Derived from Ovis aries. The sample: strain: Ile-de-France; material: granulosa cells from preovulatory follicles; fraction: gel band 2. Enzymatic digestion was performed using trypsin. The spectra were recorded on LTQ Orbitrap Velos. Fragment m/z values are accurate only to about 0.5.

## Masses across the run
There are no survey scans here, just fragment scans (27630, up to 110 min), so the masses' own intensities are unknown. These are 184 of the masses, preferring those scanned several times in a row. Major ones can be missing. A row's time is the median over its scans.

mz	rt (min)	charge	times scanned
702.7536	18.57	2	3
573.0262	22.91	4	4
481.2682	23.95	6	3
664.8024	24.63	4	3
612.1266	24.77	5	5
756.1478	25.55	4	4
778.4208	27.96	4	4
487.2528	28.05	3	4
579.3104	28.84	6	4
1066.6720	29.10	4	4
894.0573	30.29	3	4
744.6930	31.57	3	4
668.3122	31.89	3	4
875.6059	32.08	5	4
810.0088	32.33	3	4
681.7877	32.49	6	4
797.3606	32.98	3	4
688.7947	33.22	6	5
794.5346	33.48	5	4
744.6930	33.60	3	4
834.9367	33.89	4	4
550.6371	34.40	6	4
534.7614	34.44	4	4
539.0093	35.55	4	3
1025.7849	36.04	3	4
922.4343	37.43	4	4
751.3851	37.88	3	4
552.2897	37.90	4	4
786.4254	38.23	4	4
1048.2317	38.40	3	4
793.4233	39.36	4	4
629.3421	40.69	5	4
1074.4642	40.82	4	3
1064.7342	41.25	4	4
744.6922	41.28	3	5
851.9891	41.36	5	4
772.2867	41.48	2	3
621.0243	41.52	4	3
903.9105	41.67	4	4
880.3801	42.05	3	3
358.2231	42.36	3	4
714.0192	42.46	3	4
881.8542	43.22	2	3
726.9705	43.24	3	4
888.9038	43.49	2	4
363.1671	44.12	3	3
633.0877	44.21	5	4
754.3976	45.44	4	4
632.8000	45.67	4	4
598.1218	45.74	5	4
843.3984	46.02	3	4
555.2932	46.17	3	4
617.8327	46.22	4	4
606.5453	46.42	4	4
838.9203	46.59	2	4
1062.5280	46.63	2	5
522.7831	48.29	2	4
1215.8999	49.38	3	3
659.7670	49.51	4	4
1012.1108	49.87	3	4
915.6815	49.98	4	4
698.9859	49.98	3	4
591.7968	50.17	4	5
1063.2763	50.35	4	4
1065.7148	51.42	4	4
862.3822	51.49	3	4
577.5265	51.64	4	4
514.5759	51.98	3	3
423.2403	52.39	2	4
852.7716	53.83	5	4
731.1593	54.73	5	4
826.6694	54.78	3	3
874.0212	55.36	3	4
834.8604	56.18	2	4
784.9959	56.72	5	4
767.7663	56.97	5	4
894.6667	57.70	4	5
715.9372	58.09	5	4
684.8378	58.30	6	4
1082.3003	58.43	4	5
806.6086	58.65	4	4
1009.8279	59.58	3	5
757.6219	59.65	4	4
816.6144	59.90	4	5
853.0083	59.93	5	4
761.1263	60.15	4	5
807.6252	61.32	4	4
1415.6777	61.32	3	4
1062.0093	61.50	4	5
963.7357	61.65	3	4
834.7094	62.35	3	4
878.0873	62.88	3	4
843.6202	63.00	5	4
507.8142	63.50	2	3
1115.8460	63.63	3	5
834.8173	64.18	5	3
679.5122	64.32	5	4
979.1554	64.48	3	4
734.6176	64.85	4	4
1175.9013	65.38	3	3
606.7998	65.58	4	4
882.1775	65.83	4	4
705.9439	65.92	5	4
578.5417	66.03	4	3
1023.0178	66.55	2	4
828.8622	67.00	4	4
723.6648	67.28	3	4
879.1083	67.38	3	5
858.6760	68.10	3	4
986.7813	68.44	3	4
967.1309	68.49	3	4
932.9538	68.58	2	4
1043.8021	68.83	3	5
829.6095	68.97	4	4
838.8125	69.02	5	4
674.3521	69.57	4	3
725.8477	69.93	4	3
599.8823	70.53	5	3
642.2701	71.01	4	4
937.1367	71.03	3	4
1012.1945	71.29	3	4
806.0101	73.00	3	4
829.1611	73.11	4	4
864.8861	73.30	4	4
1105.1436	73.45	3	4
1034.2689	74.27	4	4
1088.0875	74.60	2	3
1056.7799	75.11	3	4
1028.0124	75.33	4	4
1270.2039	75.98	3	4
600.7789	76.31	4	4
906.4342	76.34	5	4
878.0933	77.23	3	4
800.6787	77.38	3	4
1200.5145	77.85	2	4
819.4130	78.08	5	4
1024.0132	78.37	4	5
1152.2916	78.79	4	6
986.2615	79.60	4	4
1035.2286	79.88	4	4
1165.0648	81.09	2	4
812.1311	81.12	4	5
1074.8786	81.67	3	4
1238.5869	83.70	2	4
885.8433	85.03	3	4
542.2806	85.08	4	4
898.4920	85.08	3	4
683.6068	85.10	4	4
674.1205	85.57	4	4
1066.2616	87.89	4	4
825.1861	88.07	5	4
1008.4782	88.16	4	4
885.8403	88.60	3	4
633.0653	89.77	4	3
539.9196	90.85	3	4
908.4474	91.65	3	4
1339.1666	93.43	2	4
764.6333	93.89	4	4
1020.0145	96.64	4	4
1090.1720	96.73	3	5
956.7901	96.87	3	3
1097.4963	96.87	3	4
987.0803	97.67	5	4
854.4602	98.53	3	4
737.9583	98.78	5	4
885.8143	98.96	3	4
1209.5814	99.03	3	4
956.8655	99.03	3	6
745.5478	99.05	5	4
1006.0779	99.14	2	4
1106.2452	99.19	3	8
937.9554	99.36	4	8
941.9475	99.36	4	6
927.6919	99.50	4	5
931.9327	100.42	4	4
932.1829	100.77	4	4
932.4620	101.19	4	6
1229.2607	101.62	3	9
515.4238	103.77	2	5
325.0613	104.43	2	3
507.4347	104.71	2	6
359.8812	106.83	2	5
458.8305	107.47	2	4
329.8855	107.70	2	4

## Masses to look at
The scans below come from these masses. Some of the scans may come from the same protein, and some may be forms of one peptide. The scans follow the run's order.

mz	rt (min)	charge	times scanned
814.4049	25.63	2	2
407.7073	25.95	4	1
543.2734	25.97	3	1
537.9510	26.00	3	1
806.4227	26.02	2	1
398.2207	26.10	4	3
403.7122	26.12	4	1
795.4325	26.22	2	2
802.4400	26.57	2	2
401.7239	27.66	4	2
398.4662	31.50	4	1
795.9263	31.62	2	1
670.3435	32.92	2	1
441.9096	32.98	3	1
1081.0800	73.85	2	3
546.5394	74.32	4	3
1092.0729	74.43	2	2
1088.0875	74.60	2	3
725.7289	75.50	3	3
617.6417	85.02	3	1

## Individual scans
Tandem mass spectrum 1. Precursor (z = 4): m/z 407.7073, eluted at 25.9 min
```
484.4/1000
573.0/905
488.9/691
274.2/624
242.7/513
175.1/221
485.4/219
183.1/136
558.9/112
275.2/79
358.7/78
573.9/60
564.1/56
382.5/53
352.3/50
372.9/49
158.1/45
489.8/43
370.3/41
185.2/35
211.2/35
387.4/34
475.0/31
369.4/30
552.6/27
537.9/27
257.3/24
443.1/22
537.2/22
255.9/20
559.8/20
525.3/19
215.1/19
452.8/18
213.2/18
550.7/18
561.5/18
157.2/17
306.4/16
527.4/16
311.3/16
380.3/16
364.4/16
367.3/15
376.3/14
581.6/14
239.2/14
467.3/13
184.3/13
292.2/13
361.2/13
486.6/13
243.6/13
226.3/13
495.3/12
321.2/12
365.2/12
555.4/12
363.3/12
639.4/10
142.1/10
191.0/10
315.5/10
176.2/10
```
Assignments: 175.1: y1 +R | 274.2: y2 +V | 387.4: y3 +I | 484.4: y4 +P | 242.7: y4++ | 552.6: y10++ | 488.9: b8++ | 573.0: b10++ +PA | 158.1: y1-NH3 | 485.4: y4 M+1
Sequence: C[+57.0215]KVHNEGLPAPIVR with a calcium ion in place of two protons (+37.947 Da); the site is not settled [very likely]
Protein: Uncharacterized protein (A0AC11DIZ4)

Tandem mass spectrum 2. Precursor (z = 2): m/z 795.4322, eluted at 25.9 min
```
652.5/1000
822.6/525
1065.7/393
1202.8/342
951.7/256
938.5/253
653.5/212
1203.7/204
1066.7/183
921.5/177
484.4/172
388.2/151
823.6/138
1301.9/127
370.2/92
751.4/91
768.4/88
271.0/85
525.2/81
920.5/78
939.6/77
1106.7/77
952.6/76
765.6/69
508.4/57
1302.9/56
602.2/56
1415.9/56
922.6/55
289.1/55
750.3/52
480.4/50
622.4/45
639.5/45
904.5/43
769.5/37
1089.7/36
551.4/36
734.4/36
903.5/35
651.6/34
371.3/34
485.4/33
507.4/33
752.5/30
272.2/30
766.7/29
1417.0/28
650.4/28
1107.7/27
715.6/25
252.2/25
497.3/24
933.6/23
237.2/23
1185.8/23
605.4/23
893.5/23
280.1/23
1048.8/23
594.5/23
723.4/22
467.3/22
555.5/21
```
Assignments: 484.4: y4 | 555.5: y5 +A | 652.5: y6 +P | 765.6: y7 +L | 822.6: y8 +G | 951.7: y9 +E | 1065.7: y10 +N | 1202.8: y11 +H | 1301.9: y12 +V | 651.6: y12++ | 715.6: y13++ +K | 289.1: b2 +C[+57.0215]K | 388.2: b3 +V | 525.2: b4 +H | 639.5: b5 +N | 768.4: b6 +E | 938.5: b8 +GL | 1106.7: b10 +PA | 1415.9: b13 +PIV | 933.6: y9-H2O | 370.2: b3-H2O | 507.4: b4-H2O | 508.4: b4-NH3 | 622.4: b5-NH3 | 750.3: b6-H2O | 751.4: b6-NH3 | 920.5: b8-H2O | 921.5: b8-NH3 | 1089.7: b10-NH3 | 497.3: a4 | 485.4: y4 M+1 | 653.5: y6 M+1 | 752.5: b6-NH3 M+1 | 766.7: y7 M+1 | 769.5: b6 M+1 | 823.6: y8 M+1 | 922.6: b8-NH3 M+1 | 939.6: b8 M+1 | 952.6: y9 M+1 | 1066.7: y10 M+1 | 1107.7: b10 M+1 | 1302.9: y12 M+1 | 1417.0: b13 M+1
Sequence: C[+57.0215]KVHNEGLPAPIVR [near certain]
Protein: Uncharacterized protein (A0AC11DIZ4)

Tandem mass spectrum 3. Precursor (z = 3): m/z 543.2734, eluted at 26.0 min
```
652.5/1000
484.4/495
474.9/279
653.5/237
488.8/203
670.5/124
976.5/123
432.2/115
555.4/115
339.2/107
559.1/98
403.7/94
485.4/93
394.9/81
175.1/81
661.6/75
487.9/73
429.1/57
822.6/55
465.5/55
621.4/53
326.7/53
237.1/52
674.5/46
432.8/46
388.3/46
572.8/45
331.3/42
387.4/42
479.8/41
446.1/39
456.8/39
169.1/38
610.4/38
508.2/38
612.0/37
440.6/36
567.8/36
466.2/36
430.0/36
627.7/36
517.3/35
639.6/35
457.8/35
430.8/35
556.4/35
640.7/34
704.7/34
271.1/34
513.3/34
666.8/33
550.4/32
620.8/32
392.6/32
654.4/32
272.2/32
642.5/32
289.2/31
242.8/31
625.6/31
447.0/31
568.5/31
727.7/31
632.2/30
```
The same neutral mass as scan 1, at another charge and at about the same time. Recurring here: scan 1's b8++, b10++, y1, y3 and y4.
Assignments: 175.1: y1 +R | 387.4: y3 +IV | 484.4: y4 +P | 555.4: y5 +A | 652.5: y6 +P | 822.6: y8 +GL | 670.5: y12++ | 289.2: b2 +C[+57.0215]K | 388.3: b3 +V | 403.7: b6++ +HNE[+37.9469] | 432.2: b7++ +G | 976.5: b8 +L | 488.8: b8++ | 572.8: b10++ +PA | 394.9: b6-H2O++ | 485.4: y4 M+1 | 556.4: y5 M+1 | 653.5: y6 M+1
Sequence: C[+57.0215]KVHNEGLPAPIVR and a calcium ion in place of two protons (+37.947 Da), position not fixed by the fragments [very likely]
Protein: Uncharacterized protein (A0AC11DIZ4)

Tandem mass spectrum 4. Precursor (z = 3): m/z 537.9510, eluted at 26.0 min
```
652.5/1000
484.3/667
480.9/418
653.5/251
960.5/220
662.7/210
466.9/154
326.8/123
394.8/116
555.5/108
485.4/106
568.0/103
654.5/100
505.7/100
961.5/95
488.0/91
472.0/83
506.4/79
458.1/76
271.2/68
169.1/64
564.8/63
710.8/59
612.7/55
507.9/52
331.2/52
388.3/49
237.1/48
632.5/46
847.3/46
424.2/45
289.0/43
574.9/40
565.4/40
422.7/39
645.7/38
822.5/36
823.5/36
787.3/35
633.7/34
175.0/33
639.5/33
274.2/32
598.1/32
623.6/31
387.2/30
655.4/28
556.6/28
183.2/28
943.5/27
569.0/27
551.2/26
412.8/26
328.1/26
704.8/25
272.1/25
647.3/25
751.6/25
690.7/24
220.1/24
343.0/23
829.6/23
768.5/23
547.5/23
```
Against scan 2, this peptide measures about 21.98 Da heavier. Shared peaks include that scan's b3, b5, y4, y5, y6 and y8. Shifted by that mass, divided by the ion's charge: that scan's b8 to 960.5, y12++ to 662.7.
Assignments: 274.2: y2 +VR | 484.3: y4 +PI | 555.5: y5 +A | 652.5: y6 +P | 326.8: y6++ | 822.5: y8 +GL | 662.7: y12++ | 388.3: b3 +C[+57.0215]KV | 639.5: b5 +HN | 847.3: b7 +E[+21.9819]G | 960.5: b8 +L | 480.9: b8++ | 271.2: b2-H2O | 472.0: b8-H2O++ | 485.4: y4 M+1 | 556.6: y5 M+1 | 653.5: y6 M+1 | 961.5: b8 M+1
Sequence: C[+57.0215]KVHNEGLPAPIVR, carrying a sodium ion in place of a proton (+21.982 Da) at an undetermined site [very likely]
Protein: Uncharacterized protein (A0AC11DIZ4)

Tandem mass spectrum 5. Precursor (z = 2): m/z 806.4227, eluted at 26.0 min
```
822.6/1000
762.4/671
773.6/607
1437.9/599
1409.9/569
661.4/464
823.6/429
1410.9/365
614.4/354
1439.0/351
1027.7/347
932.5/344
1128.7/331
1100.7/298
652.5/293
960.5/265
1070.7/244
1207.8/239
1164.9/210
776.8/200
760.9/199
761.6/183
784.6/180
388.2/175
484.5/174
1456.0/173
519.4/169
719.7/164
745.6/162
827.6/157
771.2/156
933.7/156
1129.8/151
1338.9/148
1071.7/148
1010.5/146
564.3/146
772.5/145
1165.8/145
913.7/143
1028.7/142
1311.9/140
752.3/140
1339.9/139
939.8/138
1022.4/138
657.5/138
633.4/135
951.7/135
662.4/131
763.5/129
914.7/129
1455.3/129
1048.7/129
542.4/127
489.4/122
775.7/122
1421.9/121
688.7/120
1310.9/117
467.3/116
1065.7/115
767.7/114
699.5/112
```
Assignments: nothing assigned
Sequence: none found

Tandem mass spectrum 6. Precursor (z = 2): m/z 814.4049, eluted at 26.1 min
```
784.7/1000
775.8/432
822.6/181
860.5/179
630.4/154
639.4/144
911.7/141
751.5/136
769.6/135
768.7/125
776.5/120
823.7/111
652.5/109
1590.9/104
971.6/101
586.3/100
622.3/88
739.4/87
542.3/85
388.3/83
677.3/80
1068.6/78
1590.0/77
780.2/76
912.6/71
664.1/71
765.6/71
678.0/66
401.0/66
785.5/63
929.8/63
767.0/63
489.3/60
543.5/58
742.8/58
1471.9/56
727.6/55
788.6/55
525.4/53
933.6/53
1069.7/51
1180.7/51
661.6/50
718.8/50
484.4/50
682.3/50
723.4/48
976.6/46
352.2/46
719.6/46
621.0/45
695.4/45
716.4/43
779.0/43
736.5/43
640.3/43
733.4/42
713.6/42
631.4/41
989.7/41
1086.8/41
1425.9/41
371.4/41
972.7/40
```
Same neutral mass as scan 3, in a different charge state and at about the same time. The peaks in common include that scan's b3, b8, y4, y6 and y8.
Assignments: 484.4: y4 | 652.5: y6 +PA | 765.6: y7 +L | 822.6: y8 +G | 989.7: y9 +E[+37.9469] | 621.0: y11++ +HN | 388.3: b3 +C[+57.0215]KV | 525.4: b4 +H | 639.4: b5 +N | 976.6: b8 +E[+37.9469]GL | 971.6: y9-H2O | 371.4: b3-NH3 | 622.3: b5-NH3 | 1425.9: a13 | 640.3: b5 M+1 | 823.7: y8 M+1
Sequence: C[+57.0215]KVHNEGLPAPIVR, carrying a calcium ion in place of two protons (+37.947 Da) at an undetermined site [very likely]
Protein: Uncharacterized protein (A0AC11DIZ4)

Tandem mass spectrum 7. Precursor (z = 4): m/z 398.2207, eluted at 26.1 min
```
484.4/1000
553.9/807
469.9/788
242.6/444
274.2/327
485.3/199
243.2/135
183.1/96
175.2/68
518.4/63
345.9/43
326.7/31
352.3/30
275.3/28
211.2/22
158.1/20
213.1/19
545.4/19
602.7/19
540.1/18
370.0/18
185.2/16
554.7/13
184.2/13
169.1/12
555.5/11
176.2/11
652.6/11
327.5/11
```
Relative to scan 4, this peptide measures about 21.98 Da lighter. The peaks in common include that scan's y2, y4 and y6++. Shifted by that mass, divided by the ion's charge: that scan's b8++ to 469.9.
Assignments: 175.2: y1 +R | 274.2: y2 +V | 484.4: y4 +PI | 242.6: y4++ | 326.7: y6++ +PA | 469.9: b8++ | 518.4: b9++ +P | 345.9: b9+++ | 553.9: b10++ +A | 485.3: y4 M+1
Sequence: C[+57.0215]KVHNEGLPAPIVR [near certain]
Protein: Uncharacterized protein (A0AC11DIZ4)

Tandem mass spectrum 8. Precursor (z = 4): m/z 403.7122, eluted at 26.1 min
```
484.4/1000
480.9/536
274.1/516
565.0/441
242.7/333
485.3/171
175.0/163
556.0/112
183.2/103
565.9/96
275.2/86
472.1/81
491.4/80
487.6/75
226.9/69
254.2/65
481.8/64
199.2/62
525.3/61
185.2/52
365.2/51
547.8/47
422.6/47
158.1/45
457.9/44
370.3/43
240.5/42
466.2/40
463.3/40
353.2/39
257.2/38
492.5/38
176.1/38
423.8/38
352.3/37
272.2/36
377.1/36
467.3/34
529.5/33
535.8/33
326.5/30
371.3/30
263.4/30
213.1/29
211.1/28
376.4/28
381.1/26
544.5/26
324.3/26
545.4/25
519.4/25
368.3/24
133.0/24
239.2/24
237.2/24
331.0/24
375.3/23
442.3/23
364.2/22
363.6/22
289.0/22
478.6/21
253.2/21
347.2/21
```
The same neutral mass as scan 4, in a different charge state and at about the same time. Shared peaks include scan 4's b8++, y2 and y4.
Assignments: 175.0: y1 +R | 274.1: y2 +V | 484.4: y4 +PI | 242.7: y4++ | 525.3: b4 | 480.9: b8++ | 565.0: b10++ +PA | 556.0: b10-H2O++ | 472.1: b8-H2O++ or b8-NH3++ | 485.3: y4 M+1
Sequence: C[+57.0215]KVHNEGLPAPIVR and a sodium ion in place of a proton (+21.982 Da), position not fixed by the fragments [very likely]
Protein: Uncharacterized protein (A0AC11DIZ4)

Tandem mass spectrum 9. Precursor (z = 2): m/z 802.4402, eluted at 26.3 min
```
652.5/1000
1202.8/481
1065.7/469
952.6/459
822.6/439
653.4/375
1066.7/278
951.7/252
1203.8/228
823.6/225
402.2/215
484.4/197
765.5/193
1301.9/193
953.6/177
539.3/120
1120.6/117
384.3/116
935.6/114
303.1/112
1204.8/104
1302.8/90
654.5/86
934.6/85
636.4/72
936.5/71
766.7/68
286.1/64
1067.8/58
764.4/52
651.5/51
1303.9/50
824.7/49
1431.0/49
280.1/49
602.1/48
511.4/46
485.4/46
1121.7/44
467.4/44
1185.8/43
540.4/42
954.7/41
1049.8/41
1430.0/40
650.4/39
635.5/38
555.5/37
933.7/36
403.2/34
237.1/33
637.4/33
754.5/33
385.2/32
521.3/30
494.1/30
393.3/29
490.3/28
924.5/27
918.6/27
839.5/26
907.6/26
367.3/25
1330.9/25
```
Against scan 2, the neutral mass is about 14.02 Da heavier. Shared peaks include scan 2's y6, y7, y8, y9, y10, y11, y12 and y12++. Moved by the same mass: that scan's b2 to 303.1, b3 to 402.2, b4 to 539.3, b8 to 952.6, b10 to 1120.6.
Assignments: 484.4: y4 | 555.5: y5 +A | 652.5: y6 +P | 765.5: y7 +L | 822.6: y8 +G | 951.7: y9 +E | 1065.7: y10 +N | 1202.8: y11 +H | 602.1: y11++ | 1301.9: y12 +V | 651.5: y12++ | 303.1: b2 +C[+71.0371]K | 402.2: b3 +V | 539.3: b4 +H | 839.5: b7 +NEG | 952.6: b8 +L | 1120.6: b10 +PA | 1330.9: b12 +PI | 933.7: y9-H2O | 1185.8: y11-NH3 | 286.1: b2-NH3 | 384.3: b3-H2O | 521.3: b4-H2O | 636.4: b5-NH3 | 764.4: b6-H2O | 935.6: b8-NH3 | 511.4: a4 | 754.5: a6 | 924.5: a8 | 934.6: b8-H2O or y9-NH3 | 403.2: b3 M+1 | 485.4: y4 M+1 | 540.4: b4 M+1 | 637.4: b5-NH3 M+1 | 766.7: y7 M+1 | 823.6: y8 M+1 | 936.5: b8-NH3 M+1 | 953.6: b8 M+1 | 1066.7: y10 M+1 | 1121.7: b10 M+1 | 1203.8: y11 M+1 | 1302.8: y12 M+1
Sequence: C[+71.0371]KVHNEGLPAPIVR [likely]
Protein: Uncharacterized protein (A0AC11DIZ4), if the peptide is right

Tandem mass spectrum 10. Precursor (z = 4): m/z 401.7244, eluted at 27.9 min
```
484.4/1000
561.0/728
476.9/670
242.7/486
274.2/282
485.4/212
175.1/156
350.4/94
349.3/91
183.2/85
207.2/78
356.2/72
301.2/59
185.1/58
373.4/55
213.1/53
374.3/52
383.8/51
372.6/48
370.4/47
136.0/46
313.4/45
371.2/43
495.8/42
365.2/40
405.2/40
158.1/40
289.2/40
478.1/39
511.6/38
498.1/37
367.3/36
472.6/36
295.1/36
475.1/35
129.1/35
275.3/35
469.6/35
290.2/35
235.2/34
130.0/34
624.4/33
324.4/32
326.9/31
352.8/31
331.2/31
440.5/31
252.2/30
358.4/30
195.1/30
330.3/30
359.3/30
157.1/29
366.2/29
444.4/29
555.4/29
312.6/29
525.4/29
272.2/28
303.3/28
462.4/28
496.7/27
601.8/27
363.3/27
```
Against scan 7, the neutral mass is about 14.01 Da heavier. The peaks in common include scan 7's y1, y2, y4 and y4++. Moved by the same mass, divided by the ion's charge: that scan's b8++ to 476.9, b10++ to 561.0.
Assignments: 175.1: y1 +R | 274.2: y2 +V | 484.4: y4 +PI | 242.7: y4++ | 555.4: y5 +A | 289.2: b2 +C[+57.0215]K | 476.9: b8++ | 561.0: b10++ +PA | 485.4: y4 M+1
Sequence: C[+57.0215]KVHNE[+14.0157]GLPAPIVR [toss-up] or C[+57.0215]K[+14.0157]VHNEGLPAPIVR [long shot]
These differ only in where the modification sits.
Protein: Uncharacterized protein (A0AC11DIZ4)

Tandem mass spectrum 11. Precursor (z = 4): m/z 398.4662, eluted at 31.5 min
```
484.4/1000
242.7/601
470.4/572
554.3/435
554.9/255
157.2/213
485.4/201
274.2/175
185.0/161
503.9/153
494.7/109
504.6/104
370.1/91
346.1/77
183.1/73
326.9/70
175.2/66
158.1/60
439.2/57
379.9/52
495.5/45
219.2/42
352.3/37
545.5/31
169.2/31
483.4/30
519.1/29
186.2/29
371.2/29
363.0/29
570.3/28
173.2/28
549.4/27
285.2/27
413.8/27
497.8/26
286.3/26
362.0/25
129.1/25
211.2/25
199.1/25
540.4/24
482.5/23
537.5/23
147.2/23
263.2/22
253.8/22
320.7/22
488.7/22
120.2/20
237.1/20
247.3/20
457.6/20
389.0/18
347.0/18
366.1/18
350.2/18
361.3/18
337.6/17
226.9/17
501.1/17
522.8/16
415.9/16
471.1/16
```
Against scan 7, the neutral mass is about 0.98 Da heavier. Shared peaks include scan 7's b8++, b10++, y1, y2, y4 and y4++.
Assignments: 175.2: y1 +R | 274.2: y2 +V | 484.4: y4 +PI | 242.7: y4++ | 470.4: b8++ | 554.3: b10++ +PA | 157.2: y1-H2O | 370.1: b10+++ or b3-H2O | 485.4: y4 M+1
Sequence: C[+57.0215]KVHN[+0.9840]EGLPAPIVR [very likely]
Protein: Uncharacterized protein (A0AC11DIZ4)

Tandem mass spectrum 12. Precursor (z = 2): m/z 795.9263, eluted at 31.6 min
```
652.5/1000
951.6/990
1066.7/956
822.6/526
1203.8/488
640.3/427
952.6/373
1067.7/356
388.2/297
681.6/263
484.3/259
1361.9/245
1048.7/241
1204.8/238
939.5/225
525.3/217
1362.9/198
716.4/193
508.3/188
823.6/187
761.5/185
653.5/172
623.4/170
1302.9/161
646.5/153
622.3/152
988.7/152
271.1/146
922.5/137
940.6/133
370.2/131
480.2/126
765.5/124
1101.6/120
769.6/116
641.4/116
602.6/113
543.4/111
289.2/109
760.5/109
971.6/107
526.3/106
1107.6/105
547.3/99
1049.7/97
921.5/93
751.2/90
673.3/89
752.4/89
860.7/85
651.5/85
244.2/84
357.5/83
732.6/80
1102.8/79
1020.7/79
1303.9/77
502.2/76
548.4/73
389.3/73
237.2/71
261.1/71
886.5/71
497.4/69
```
Compared with scan 2, this peptide measures about 0.99 Da heavier. Recurring here: scan 2's b2, b3, b4, y4, y6, y7, y8 and y9.
Assignments: 484.3: y4 | 652.5: y6 +PA | 765.5: y7 +L | 822.6: y8 +G | 951.6: y9 +E | 1066.7: y10 +N[+0.9840] | 1203.8: y11 +H | 602.6: y11++ | 1302.9: y12 +V | 289.2: b2 +C[+57.0215]K | 388.2: b3 +V | 525.3: b4 +H | 640.3: b5 +N[+0.9840] | 939.5: b8 +EGL | 1107.6: b10 +PA | 1048.7: y10-H2O | 271.1: b2-H2O | 370.2: b3-H2O | 508.3: b4-NH3 | 622.3: b5-H2O | 623.4: b5-NH3 | 921.5: b8-H2O | 922.5: b8-NH3 | 261.1: a2 | 497.4: a4 | 389.3: b3 M+1 | 641.4: b5 M+1 | 653.5: y6 M+1 | 823.6: y8 M+1 | 940.6: b8 M+1 | 952.6: y9 M+1 | 1049.7: y10-H2O M+1 | 1067.7: y10 M+1 | 1204.8: y11 M+1 | 1303.9: y12 M+1
Sequence: C[+57.0215]KVHN[+0.9840]EGLPAPIVR [near certain]
Protein: Uncharacterized protein (A0AC11DIZ4)

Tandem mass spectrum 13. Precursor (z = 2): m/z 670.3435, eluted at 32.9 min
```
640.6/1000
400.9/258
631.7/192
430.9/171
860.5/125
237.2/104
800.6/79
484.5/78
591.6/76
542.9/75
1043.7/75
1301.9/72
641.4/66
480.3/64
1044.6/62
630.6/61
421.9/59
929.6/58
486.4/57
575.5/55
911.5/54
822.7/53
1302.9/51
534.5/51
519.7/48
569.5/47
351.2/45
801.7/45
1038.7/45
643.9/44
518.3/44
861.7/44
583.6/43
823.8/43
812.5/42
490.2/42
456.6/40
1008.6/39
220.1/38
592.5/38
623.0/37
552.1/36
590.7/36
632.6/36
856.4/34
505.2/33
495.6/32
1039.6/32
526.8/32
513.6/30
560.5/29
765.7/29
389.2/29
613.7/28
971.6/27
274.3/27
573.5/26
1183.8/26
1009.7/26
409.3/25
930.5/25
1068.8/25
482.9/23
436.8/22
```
Assignments: 274.3: y2 +VR | 484.5: y4 +PI | 765.7: y7 +LPA | 822.7: y8 +G | 237.2: b2 +VH | 351.2: b3 +N | 518.3: b4 +E[+37.9469] | 856.4: b8 | 971.6: y9-H2O | 490.2: a4 | 1038.7: a10
Sequence: VHNEGLPAPIVR with a calcium ion in place of two protons (+37.947 Da); the site is not settled [toss-up]
Protein: Uncharacterized protein (A0AC11DIZ4), if the peptide is right

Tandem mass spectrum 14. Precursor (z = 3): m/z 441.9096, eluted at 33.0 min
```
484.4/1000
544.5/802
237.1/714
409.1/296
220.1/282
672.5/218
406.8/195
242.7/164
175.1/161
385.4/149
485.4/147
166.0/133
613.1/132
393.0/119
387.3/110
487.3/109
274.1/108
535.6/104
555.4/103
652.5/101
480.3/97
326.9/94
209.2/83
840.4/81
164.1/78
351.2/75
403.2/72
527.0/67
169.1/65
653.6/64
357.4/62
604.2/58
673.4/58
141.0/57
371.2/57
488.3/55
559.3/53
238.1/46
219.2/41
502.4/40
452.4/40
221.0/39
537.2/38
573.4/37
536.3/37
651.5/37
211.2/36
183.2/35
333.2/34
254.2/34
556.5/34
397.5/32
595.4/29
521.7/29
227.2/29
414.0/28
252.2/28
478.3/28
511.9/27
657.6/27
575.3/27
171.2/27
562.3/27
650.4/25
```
Against scan 8, the neutral mass is about 288.11 Da lighter. Recurring here: scan 8's y1, y2 and y4. Moved by the same mass: that scan's b4 to 237.1 (b2 here).
Assignments: 175.1: y1 +R | 274.1: y2 +V | 387.3: y3 +I | 484.4: y4 +P | 555.4: y5 +A | 652.5: y6 +P | 326.9: y6++ | 487.3: y9++ +E[+21.9819]GL | 544.5: y10++ +N | 613.1: y11++ +H | 409.1: y11+++ | 237.1: b2 +VH | 351.2: b3 +N | 559.3: b5 +E[+21.9819]G | 672.5: b6 +L | 385.4: b7++ +P | 840.4: b8 +A | 575.3: b11++ +PIV | 333.2: b3-H2O | 209.2: a2 | 242.7: y4++ or b4-H2O++ | 485.4: y4 M+1 | 556.5: y5 M+1 | 673.4: b6 M+1
Sequence: VHNEGLPAPIVR plus a sodium ion in place of a proton (+21.982 Da), site not determined [very likely]
Protein: Uncharacterized protein (A0AC11DIZ4)

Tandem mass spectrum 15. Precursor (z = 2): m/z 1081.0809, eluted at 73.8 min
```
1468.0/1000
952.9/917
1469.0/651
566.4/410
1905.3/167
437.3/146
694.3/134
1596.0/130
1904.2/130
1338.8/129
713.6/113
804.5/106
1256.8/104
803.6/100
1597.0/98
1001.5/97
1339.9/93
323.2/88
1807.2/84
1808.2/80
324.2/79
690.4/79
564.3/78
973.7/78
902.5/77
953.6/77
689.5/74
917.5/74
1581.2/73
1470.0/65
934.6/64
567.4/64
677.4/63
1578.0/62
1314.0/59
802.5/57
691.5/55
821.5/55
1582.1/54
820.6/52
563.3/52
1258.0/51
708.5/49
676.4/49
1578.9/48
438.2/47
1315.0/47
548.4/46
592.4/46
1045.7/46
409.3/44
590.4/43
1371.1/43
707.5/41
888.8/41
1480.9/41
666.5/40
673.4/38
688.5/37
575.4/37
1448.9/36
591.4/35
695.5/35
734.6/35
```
Assignments: 566.4: y5 | 713.6: y6 +F | 973.7: y8 +FI | 1256.8: y11 +PSV | 1314.0: y12 +G | 1371.1: y13 +G | 1468.0: y14 +P | 734.6: y14++ | 1581.2: y15 +L | 1807.2: y17 +PE | 1904.2: y18 +P | 952.9: y18++ | 1001.5: y19++ +P | 694.3: b6 | 1448.9: b14 | 1596.0: b15 +F | 548.4: y5-H2O | 563.3: b5-H2O | 676.4: b6-H2O | 1578.0: b15-H2O | 666.5: a6 | 820.6: a8 | 567.4: y5 M+1 | 1258.0: y11 M+1 | 1315.0: y12 M+1 | 1469.0: y14 M+1 | 1578.9: b15-H2O M+1 | 1582.1: y15 M+1 | 1597.0: b15 M+1 | 1808.2: y17 M+1 | 1905.3: y18 M+1
Sequence: C[+57.0215]PPPELPGGPSVFIFPPKPK [near certain]
Protein: Uncharacterized protein (A0AC11DIZ4)

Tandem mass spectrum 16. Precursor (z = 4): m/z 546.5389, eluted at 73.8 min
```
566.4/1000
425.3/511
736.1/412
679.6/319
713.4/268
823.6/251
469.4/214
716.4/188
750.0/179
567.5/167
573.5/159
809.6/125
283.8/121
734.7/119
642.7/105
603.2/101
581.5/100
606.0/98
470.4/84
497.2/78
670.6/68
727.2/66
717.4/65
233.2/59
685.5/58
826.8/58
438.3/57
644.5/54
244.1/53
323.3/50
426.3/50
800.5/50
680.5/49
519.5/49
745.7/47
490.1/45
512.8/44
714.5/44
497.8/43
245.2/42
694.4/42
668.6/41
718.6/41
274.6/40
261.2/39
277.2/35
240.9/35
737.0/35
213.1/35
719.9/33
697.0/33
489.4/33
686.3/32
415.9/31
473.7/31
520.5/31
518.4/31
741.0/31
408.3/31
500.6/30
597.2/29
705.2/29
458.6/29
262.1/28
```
Against scan 15, this peptide measures about 21.98 Da heavier. Shared peaks include that scan's y5, y6 and y14++. Shifted by that mass: that scan's b6 to 716.4.
Assignments: 469.4: y4 | 566.4: y5 +P | 283.8: y5++ | 713.4: y6 +F | 734.7: y14++ | 642.7: y18+++ | 603.2: b5 | 716.4: b6 +L | 606.0: b12++ | 679.6: b13++ +F | 736.1: b14++ +I | 809.6: b15++ or y7-NH3 | 470.4: y4 M+1 | 567.5: y5 M+1 | 714.5: y6 M+1 | 717.4: b6 M+1
Sequence: C[+57.0215]PPPELPGGPSVFIFPPKPK and a sodium ion in place of a proton (+21.982 Da), position not fixed by the fragments [very likely]
Protein: Uncharacterized protein (A0AC11DIZ4)

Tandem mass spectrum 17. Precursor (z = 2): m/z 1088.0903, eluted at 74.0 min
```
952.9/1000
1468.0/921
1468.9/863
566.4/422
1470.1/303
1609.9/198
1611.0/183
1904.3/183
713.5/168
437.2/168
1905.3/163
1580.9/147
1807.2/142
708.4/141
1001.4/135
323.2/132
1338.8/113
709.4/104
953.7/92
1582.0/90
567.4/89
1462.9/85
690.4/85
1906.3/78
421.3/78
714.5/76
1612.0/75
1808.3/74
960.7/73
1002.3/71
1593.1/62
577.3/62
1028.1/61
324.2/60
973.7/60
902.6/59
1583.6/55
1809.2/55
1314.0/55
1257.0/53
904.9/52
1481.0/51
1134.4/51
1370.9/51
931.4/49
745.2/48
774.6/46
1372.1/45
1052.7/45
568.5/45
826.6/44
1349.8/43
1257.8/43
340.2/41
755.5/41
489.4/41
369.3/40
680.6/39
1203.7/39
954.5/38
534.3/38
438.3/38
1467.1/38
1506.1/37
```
Against scan 15, this peptide measures about 14.02 Da heavier. Recurring here: scan 15's y8, y13, y14, y15, y17, y18, y18++ and y19++. Shifted by that mass: scan 15's b6 to 708.4, b14 to 1462.9, b15 to 1609.9.
Assignments: 566.4: y5 | 713.5: y6 +F | 826.6: y7 +I | 973.7: y8 +F | 1370.9: y13 | 1468.0: y14 +P | 1580.9: y15 +L | 1807.2: y17 +PE | 1904.3: y18 +P | 952.9: y18++ | 1001.4: y19++ +P | 369.3: b3 +C[+71.0371]PP | 708.4: b6 +PEL | 1349.8: b13 | 1462.9: b14 +I | 1609.9: b15 +F | 577.3: b5-H2O | 690.4: b6-H2O | 567.4: y5 M+1 | 714.5: y6 M+1 | 1372.1: y13 M+1 | 1468.9: y14 M+1 | 1582.0: y15 M+1 | 1611.0: b15 M+1 | 1808.3: y17 M+1 | 1905.3: y18 M+1
Sequence: C[+71.0371]PPPELPGGPSVFIFPPKPK [very likely]
Protein: Uncharacterized protein (A0AC11DIZ4)

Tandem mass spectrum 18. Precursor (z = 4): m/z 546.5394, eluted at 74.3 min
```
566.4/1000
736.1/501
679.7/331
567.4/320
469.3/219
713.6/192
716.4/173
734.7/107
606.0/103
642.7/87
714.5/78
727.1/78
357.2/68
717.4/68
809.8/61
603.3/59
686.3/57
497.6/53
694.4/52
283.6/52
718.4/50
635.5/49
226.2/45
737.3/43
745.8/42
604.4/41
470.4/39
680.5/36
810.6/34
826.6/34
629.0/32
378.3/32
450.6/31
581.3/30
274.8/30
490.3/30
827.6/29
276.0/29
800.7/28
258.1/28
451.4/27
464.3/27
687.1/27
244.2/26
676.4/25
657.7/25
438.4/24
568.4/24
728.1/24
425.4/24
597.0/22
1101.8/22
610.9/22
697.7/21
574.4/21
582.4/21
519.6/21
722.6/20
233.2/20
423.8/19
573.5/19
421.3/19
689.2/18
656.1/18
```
Same precursor as scan 16. Shared peaks include that scan's b12++, b13++, b14++, y4, y5, y6, y14++ and y18+++.
Assignments: 244.2: y2 +PK | 469.3: y4 +PK | 566.4: y5 +P | 713.6: y6 +F | 826.6: y7 +I | 629.0: y11++ | 734.7: y14++ +PGG | 642.7: y18+++ | 258.1: b2 +C[+57.0215]P | 603.3: b5 +PPE[+21.9819] | 716.4: b6 +L | 606.0: b12++ | 679.7: b13++ +F | 736.1: b14++ +I | 470.4: y4 M+1 | 567.4: y5 M+1 | 714.5: y6 M+1 | 717.4: b6 M+1
Sequence: C[+57.0215]PPPELPGGPSVFIFPPKPK and a sodium ion in place of a proton (+21.982 Da), position not fixed by the fragments [very likely]
Protein: Uncharacterized protein (A0AC11DIZ4)

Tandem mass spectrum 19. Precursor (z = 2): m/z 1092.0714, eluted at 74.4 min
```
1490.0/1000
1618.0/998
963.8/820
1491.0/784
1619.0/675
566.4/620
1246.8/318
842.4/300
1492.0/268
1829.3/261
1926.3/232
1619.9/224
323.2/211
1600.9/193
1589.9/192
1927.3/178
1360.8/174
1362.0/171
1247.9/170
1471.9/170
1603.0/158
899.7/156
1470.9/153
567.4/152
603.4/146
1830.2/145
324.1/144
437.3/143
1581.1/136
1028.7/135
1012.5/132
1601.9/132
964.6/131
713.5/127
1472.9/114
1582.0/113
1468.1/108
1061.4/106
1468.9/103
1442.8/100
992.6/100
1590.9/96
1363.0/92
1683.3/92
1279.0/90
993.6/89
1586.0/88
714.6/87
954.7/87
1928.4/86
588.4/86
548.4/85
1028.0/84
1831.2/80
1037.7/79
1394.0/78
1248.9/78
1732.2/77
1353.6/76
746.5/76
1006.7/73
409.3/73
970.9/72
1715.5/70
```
Assignments: 566.4: y5 | 713.5: y6 +F | 1468.1: y14 | 1581.1: y15 +L | 1732.2: y16 +E[+21.9819] | 1829.3: y17 +P | 1926.3: y18 +P | 963.8: y18++ | 1012.5: y19++ +P | 603.4: b5 | 1470.9: b14 | 1618.0: b15 +F | 970.9: b18++ +PPK | 548.4: y5-H2O | 1006.7: b10-H2O | 899.7: a9 | 1589.9: a15 | 567.4: y5 M+1 | 1471.9: b14 M+1 | 1582.0: y15 M+1 | 1619.0: b15 M+1 | 1830.2: y17 M+1 | 1927.3: y18 M+1
Sequence: C[+57.0215]PPPELPGGPSVFIFPPKPK and a sodium ion in place of a proton (+21.982 Da), position not fixed by the fragments [toss-up]
Protein: Uncharacterized protein (A0AC11DIZ4), if the peptide is right

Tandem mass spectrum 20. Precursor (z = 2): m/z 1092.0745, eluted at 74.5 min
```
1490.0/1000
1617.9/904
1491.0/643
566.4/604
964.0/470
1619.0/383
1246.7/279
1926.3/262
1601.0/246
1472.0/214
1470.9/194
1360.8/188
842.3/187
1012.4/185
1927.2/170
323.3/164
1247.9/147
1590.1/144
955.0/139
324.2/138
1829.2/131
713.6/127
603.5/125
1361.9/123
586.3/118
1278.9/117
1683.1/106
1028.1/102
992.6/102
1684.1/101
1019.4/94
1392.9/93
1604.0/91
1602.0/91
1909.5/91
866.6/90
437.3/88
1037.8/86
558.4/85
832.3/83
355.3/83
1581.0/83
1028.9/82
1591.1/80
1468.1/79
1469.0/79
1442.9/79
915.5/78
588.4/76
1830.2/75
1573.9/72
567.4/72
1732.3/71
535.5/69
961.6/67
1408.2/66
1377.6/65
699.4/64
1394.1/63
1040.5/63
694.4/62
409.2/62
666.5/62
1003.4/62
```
Assignments: 566.4: y5 | 713.6: y6 +F | 1468.1: y14 | 1581.0: y15 +L | 1732.3: y16 +E[+21.9819] | 866.6: y16++ | 1829.2: y17 +P | 915.5: y17++ | 1926.3: y18 +P | 964.0: y18++ | 1012.4: y19++ +P | 355.3: b3 +C[+57.0215]PP | 603.5: b5 +PE[+21.9819] | 1470.9: b14 | 1617.9: b15 +F | 1019.4: b19++ | 1003.4: y19-H2O++ | 699.4: b6-NH3 | 961.6: b18-H2O++ | 1442.9: a14 | 567.4: y5 M+1 | 1469.0: y14 M+1 | 1472.0: b14 M+1 | 1619.0: b15 M+1 | 1830.2: y17 M+1 | 1927.2: y18 M+1
Sequence: C[+57.0215]PPPELPGGPSVFIFPPKPK, carrying a sodium ion in place of a proton (+21.982 Da) at an undetermined site [toss-up]
Protein: Uncharacterized protein (A0AC11DIZ4), if the peptide is right

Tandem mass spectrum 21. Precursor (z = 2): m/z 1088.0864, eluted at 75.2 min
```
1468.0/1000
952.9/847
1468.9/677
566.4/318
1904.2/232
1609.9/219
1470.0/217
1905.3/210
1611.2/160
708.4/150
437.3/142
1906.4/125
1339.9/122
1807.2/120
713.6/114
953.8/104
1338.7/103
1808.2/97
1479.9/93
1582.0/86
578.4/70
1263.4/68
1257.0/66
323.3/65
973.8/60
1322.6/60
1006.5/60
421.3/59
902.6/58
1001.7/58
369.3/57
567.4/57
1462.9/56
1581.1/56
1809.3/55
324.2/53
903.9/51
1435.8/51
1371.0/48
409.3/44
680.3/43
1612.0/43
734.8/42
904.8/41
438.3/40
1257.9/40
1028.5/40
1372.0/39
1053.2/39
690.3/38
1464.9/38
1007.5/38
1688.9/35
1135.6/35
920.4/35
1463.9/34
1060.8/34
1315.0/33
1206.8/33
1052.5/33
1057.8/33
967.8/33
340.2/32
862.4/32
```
The same precursor as scan 17. The peaks in common include scan 17's y6, y8, y13, y14, y15, y17, y18 and y18++.
Assignments: 566.4: y5 | 713.6: y6 +F | 973.8: y8 +FI | 1257.0: y11 +PSV | 1371.0: y13 +GG | 1468.0: y14 +P | 1581.1: y15 +L | 1807.2: y17 +PE | 1904.2: y18 +P | 952.9: y18++ | 369.3: b3 +C[+71.0371]PP | 708.4: b6 +PEL | 1462.9: b14 | 1609.9: b15 +F | 690.3: b6-H2O | 1688.9: b16-H2O | 1582.0: a15 | 1257.9: y11 M+1 | 1372.0: y13 M+1 | 1463.9: b14 M+1 | 1468.9: y14 M+1 | 1808.2: y17 M+1 | 1905.3: y18 M+1
Sequence: C[+71.0371]PPPELPGGPSVFIFPPKPK [likely]
Protein: Uncharacterized protein (A0AC11DIZ4), if the peptide is right

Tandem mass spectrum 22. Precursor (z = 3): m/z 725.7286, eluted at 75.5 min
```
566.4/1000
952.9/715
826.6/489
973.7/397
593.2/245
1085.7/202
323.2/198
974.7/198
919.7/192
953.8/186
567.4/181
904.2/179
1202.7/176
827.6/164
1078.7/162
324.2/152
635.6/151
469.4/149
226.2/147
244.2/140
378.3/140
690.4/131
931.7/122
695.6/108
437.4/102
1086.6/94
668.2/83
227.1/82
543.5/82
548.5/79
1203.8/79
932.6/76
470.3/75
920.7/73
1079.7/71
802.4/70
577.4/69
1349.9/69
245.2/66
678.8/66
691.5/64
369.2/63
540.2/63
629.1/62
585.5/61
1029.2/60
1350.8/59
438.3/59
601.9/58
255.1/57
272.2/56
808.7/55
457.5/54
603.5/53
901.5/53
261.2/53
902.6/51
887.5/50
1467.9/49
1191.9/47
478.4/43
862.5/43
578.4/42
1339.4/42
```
The same neutral mass as scan 17, at another charge. Recurring here: scan 17's b3, y5, y7, y8, y14 and y18++.
Assignments: 469.4: y4 | 566.4: y5 +P | 826.6: y7 +IF | 973.7: y8 +F | 629.1: y11++ +PSV | 1467.9: y14 +PGG | 904.2: y17++ +PEL | 952.9: y18++ +P | 635.6: y18+++ | 668.2: y19+++ +P | 272.2: b2 +C[+71.0371]P | 369.2: b3 +P | 862.5: b8 | 1202.7: b12 | 601.9: b12++ | 226.2: y2-H2O | 577.4: b5-H2O | 690.4: b6-H2O | 901.5: b9-H2O | 543.5: b11-H2O++ | 244.2: y2 or a2 | 567.4: y5 M+1 | 691.5: b6-H2O M+1 | 827.6: y7 M+1 | 974.7: y8 M+1 | 1203.8: b12 M+1
Sequence: C[+71.0371]PPPELPGGPSVFIFPPKPK [likely]
Protein: Uncharacterized protein (A0AC11DIZ4), if the peptide is right

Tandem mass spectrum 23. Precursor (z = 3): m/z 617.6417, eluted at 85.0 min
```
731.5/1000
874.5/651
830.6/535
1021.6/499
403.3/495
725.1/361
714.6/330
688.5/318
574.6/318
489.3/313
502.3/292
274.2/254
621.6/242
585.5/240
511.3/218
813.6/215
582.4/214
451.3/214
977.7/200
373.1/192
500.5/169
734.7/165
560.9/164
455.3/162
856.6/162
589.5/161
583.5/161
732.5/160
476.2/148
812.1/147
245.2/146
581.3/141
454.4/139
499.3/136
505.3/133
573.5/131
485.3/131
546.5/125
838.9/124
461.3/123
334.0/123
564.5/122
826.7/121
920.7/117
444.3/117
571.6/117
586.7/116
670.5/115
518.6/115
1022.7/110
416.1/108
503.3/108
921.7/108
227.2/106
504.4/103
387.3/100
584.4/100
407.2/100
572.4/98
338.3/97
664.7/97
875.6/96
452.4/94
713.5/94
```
Assignments: 274.2: y2 +VR | 403.3: y3 +E | 731.5: y6 +DNV | 830.6: y7 +V | 416.1: y7++ | 977.7: y8 +F | 489.3: y8++ | 582.4: y9++ +W | 227.2: b2 +PE | 454.4: b4 +VQ | 688.5: b6 +FS | 874.5: b7 +W | 1021.6: b8 +F | 511.3: b8++ | 560.9: b9++ +V | 725.1: b12++ +DNV | 838.9: b14++ +EV | 502.3: y4 or b8-H2O++ | 732.5: y6 M+1 | 875.6: b7 M+1 | 1022.7: b8 M+1
Sequence: PEVQFSWFVDNVEVR [near certain]
Protein: Uncharacterized protein (A0AC11DIZ4)

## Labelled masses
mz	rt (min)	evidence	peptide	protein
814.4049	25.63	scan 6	C[+57.0215]KVHNEGLPAPIVR, carrying a calcium ion in place of two protons (+37.947 Da) at an undetermined site	Uncharacterized protein (A0AC11DIZ4)
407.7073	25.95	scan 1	C[+57.0215]KVHNEGLPAPIVR with a calcium ion in place of two protons (+37.947 Da) (unlocalised)	Uncharacterized protein (A0AC11DIZ4)
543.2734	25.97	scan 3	C[+57.0215]KVHNEGLPAPIVR and a calcium ion in place of two protons (+37.947 Da), position not fixed by the fragments	Uncharacterized protein (A0AC11DIZ4)
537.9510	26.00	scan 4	C[+57.0215]KVHNEGLPAPIVR, carrying a sodium ion in place of a proton (+21.982 Da) at an undetermined site	Uncharacterized protein (A0AC11DIZ4)
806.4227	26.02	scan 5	unassigned	-
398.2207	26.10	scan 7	C[+57.0215]KVHNEGLPAPIVR	Uncharacterized protein (A0AC11DIZ4)
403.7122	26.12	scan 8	C[+57.0215]KVHNEGLPAPIVR + a sodium ion in place of a proton (+21.982 Da) (site open)	Uncharacterized protein (A0AC11DIZ4)
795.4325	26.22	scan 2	C[+57.0215]KVHNEGLPAPIVR	Uncharacterized protein (A0AC11DIZ4)
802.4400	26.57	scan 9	C[+71.0371]KVHNEGLPAPIVR (uncertain)	Uncharacterized protein (A0AC11DIZ4), if the peptide is right
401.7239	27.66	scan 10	C[+57.0215]KVHNE[+14.0157]GLPAPIVR (site uncertain)	Uncharacterized protein (A0AC11DIZ4)
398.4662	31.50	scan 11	C[+57.0215]KVHN[+0.9840]EGLPAPIVR	Uncharacterized protein (A0AC11DIZ4)
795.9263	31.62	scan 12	C[+57.0215]KVHN[+0.9840]EGLPAPIVR	Uncharacterized protein (A0AC11DIZ4)
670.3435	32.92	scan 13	VHNEGLPAPIVR with a calcium ion in place of two protons (+37.947 Da) (unlocalised) (only a guess)	Uncharacterized protein (A0AC11DIZ4), if the peptide is right
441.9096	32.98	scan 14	VHNEGLPAPIVR and a sodium ion in place of a proton (+21.982 Da), position not fixed by the fragments	Uncharacterized protein (A0AC11DIZ4)
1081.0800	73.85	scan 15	C[+57.0215]PPPELPGGPSVFIFPPKPK	Uncharacterized protein (A0AC11DIZ4)
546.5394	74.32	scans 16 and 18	C[+57.0215]PPPELPGGPSVFIFPPKPK with a sodium ion in place of a proton (+21.982 Da) (unlocalised)	Uncharacterized protein (A0AC11DIZ4)
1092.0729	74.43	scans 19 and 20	C[+57.0215]PPPELPGGPSVFIFPPKPK + a sodium ion in place of a proton (+21.982 Da) (site open) (only a guess)	Uncharacterized protein (A0AC11DIZ4), if the peptide is right
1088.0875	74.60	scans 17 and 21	C[+71.0371]PPPELPGGPSVFIFPPKPK	Uncharacterized protein (A0AC11DIZ4)
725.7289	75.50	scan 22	C[+71.0371]PPPELPGGPSVFIFPPKPK (uncertain)	Uncharacterized protein (A0AC11DIZ4), if the peptide is right
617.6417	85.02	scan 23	PEVQFSWFVDNVEVR	Uncharacterized protein (A0AC11DIZ4)

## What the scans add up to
- Scans 1, 2, 3, 4, 6, 7, 8, 10, 11, 12, 14, 15, 16, 17, 18 and 23: 4 peptides of Uncharacterized protein (A0AC11DIZ4). These scans cover residues 79-98, 121-135 and 171-184 of its 624 residues. Scans 9, 13, 19, 20, 21 and 22 may belong here too.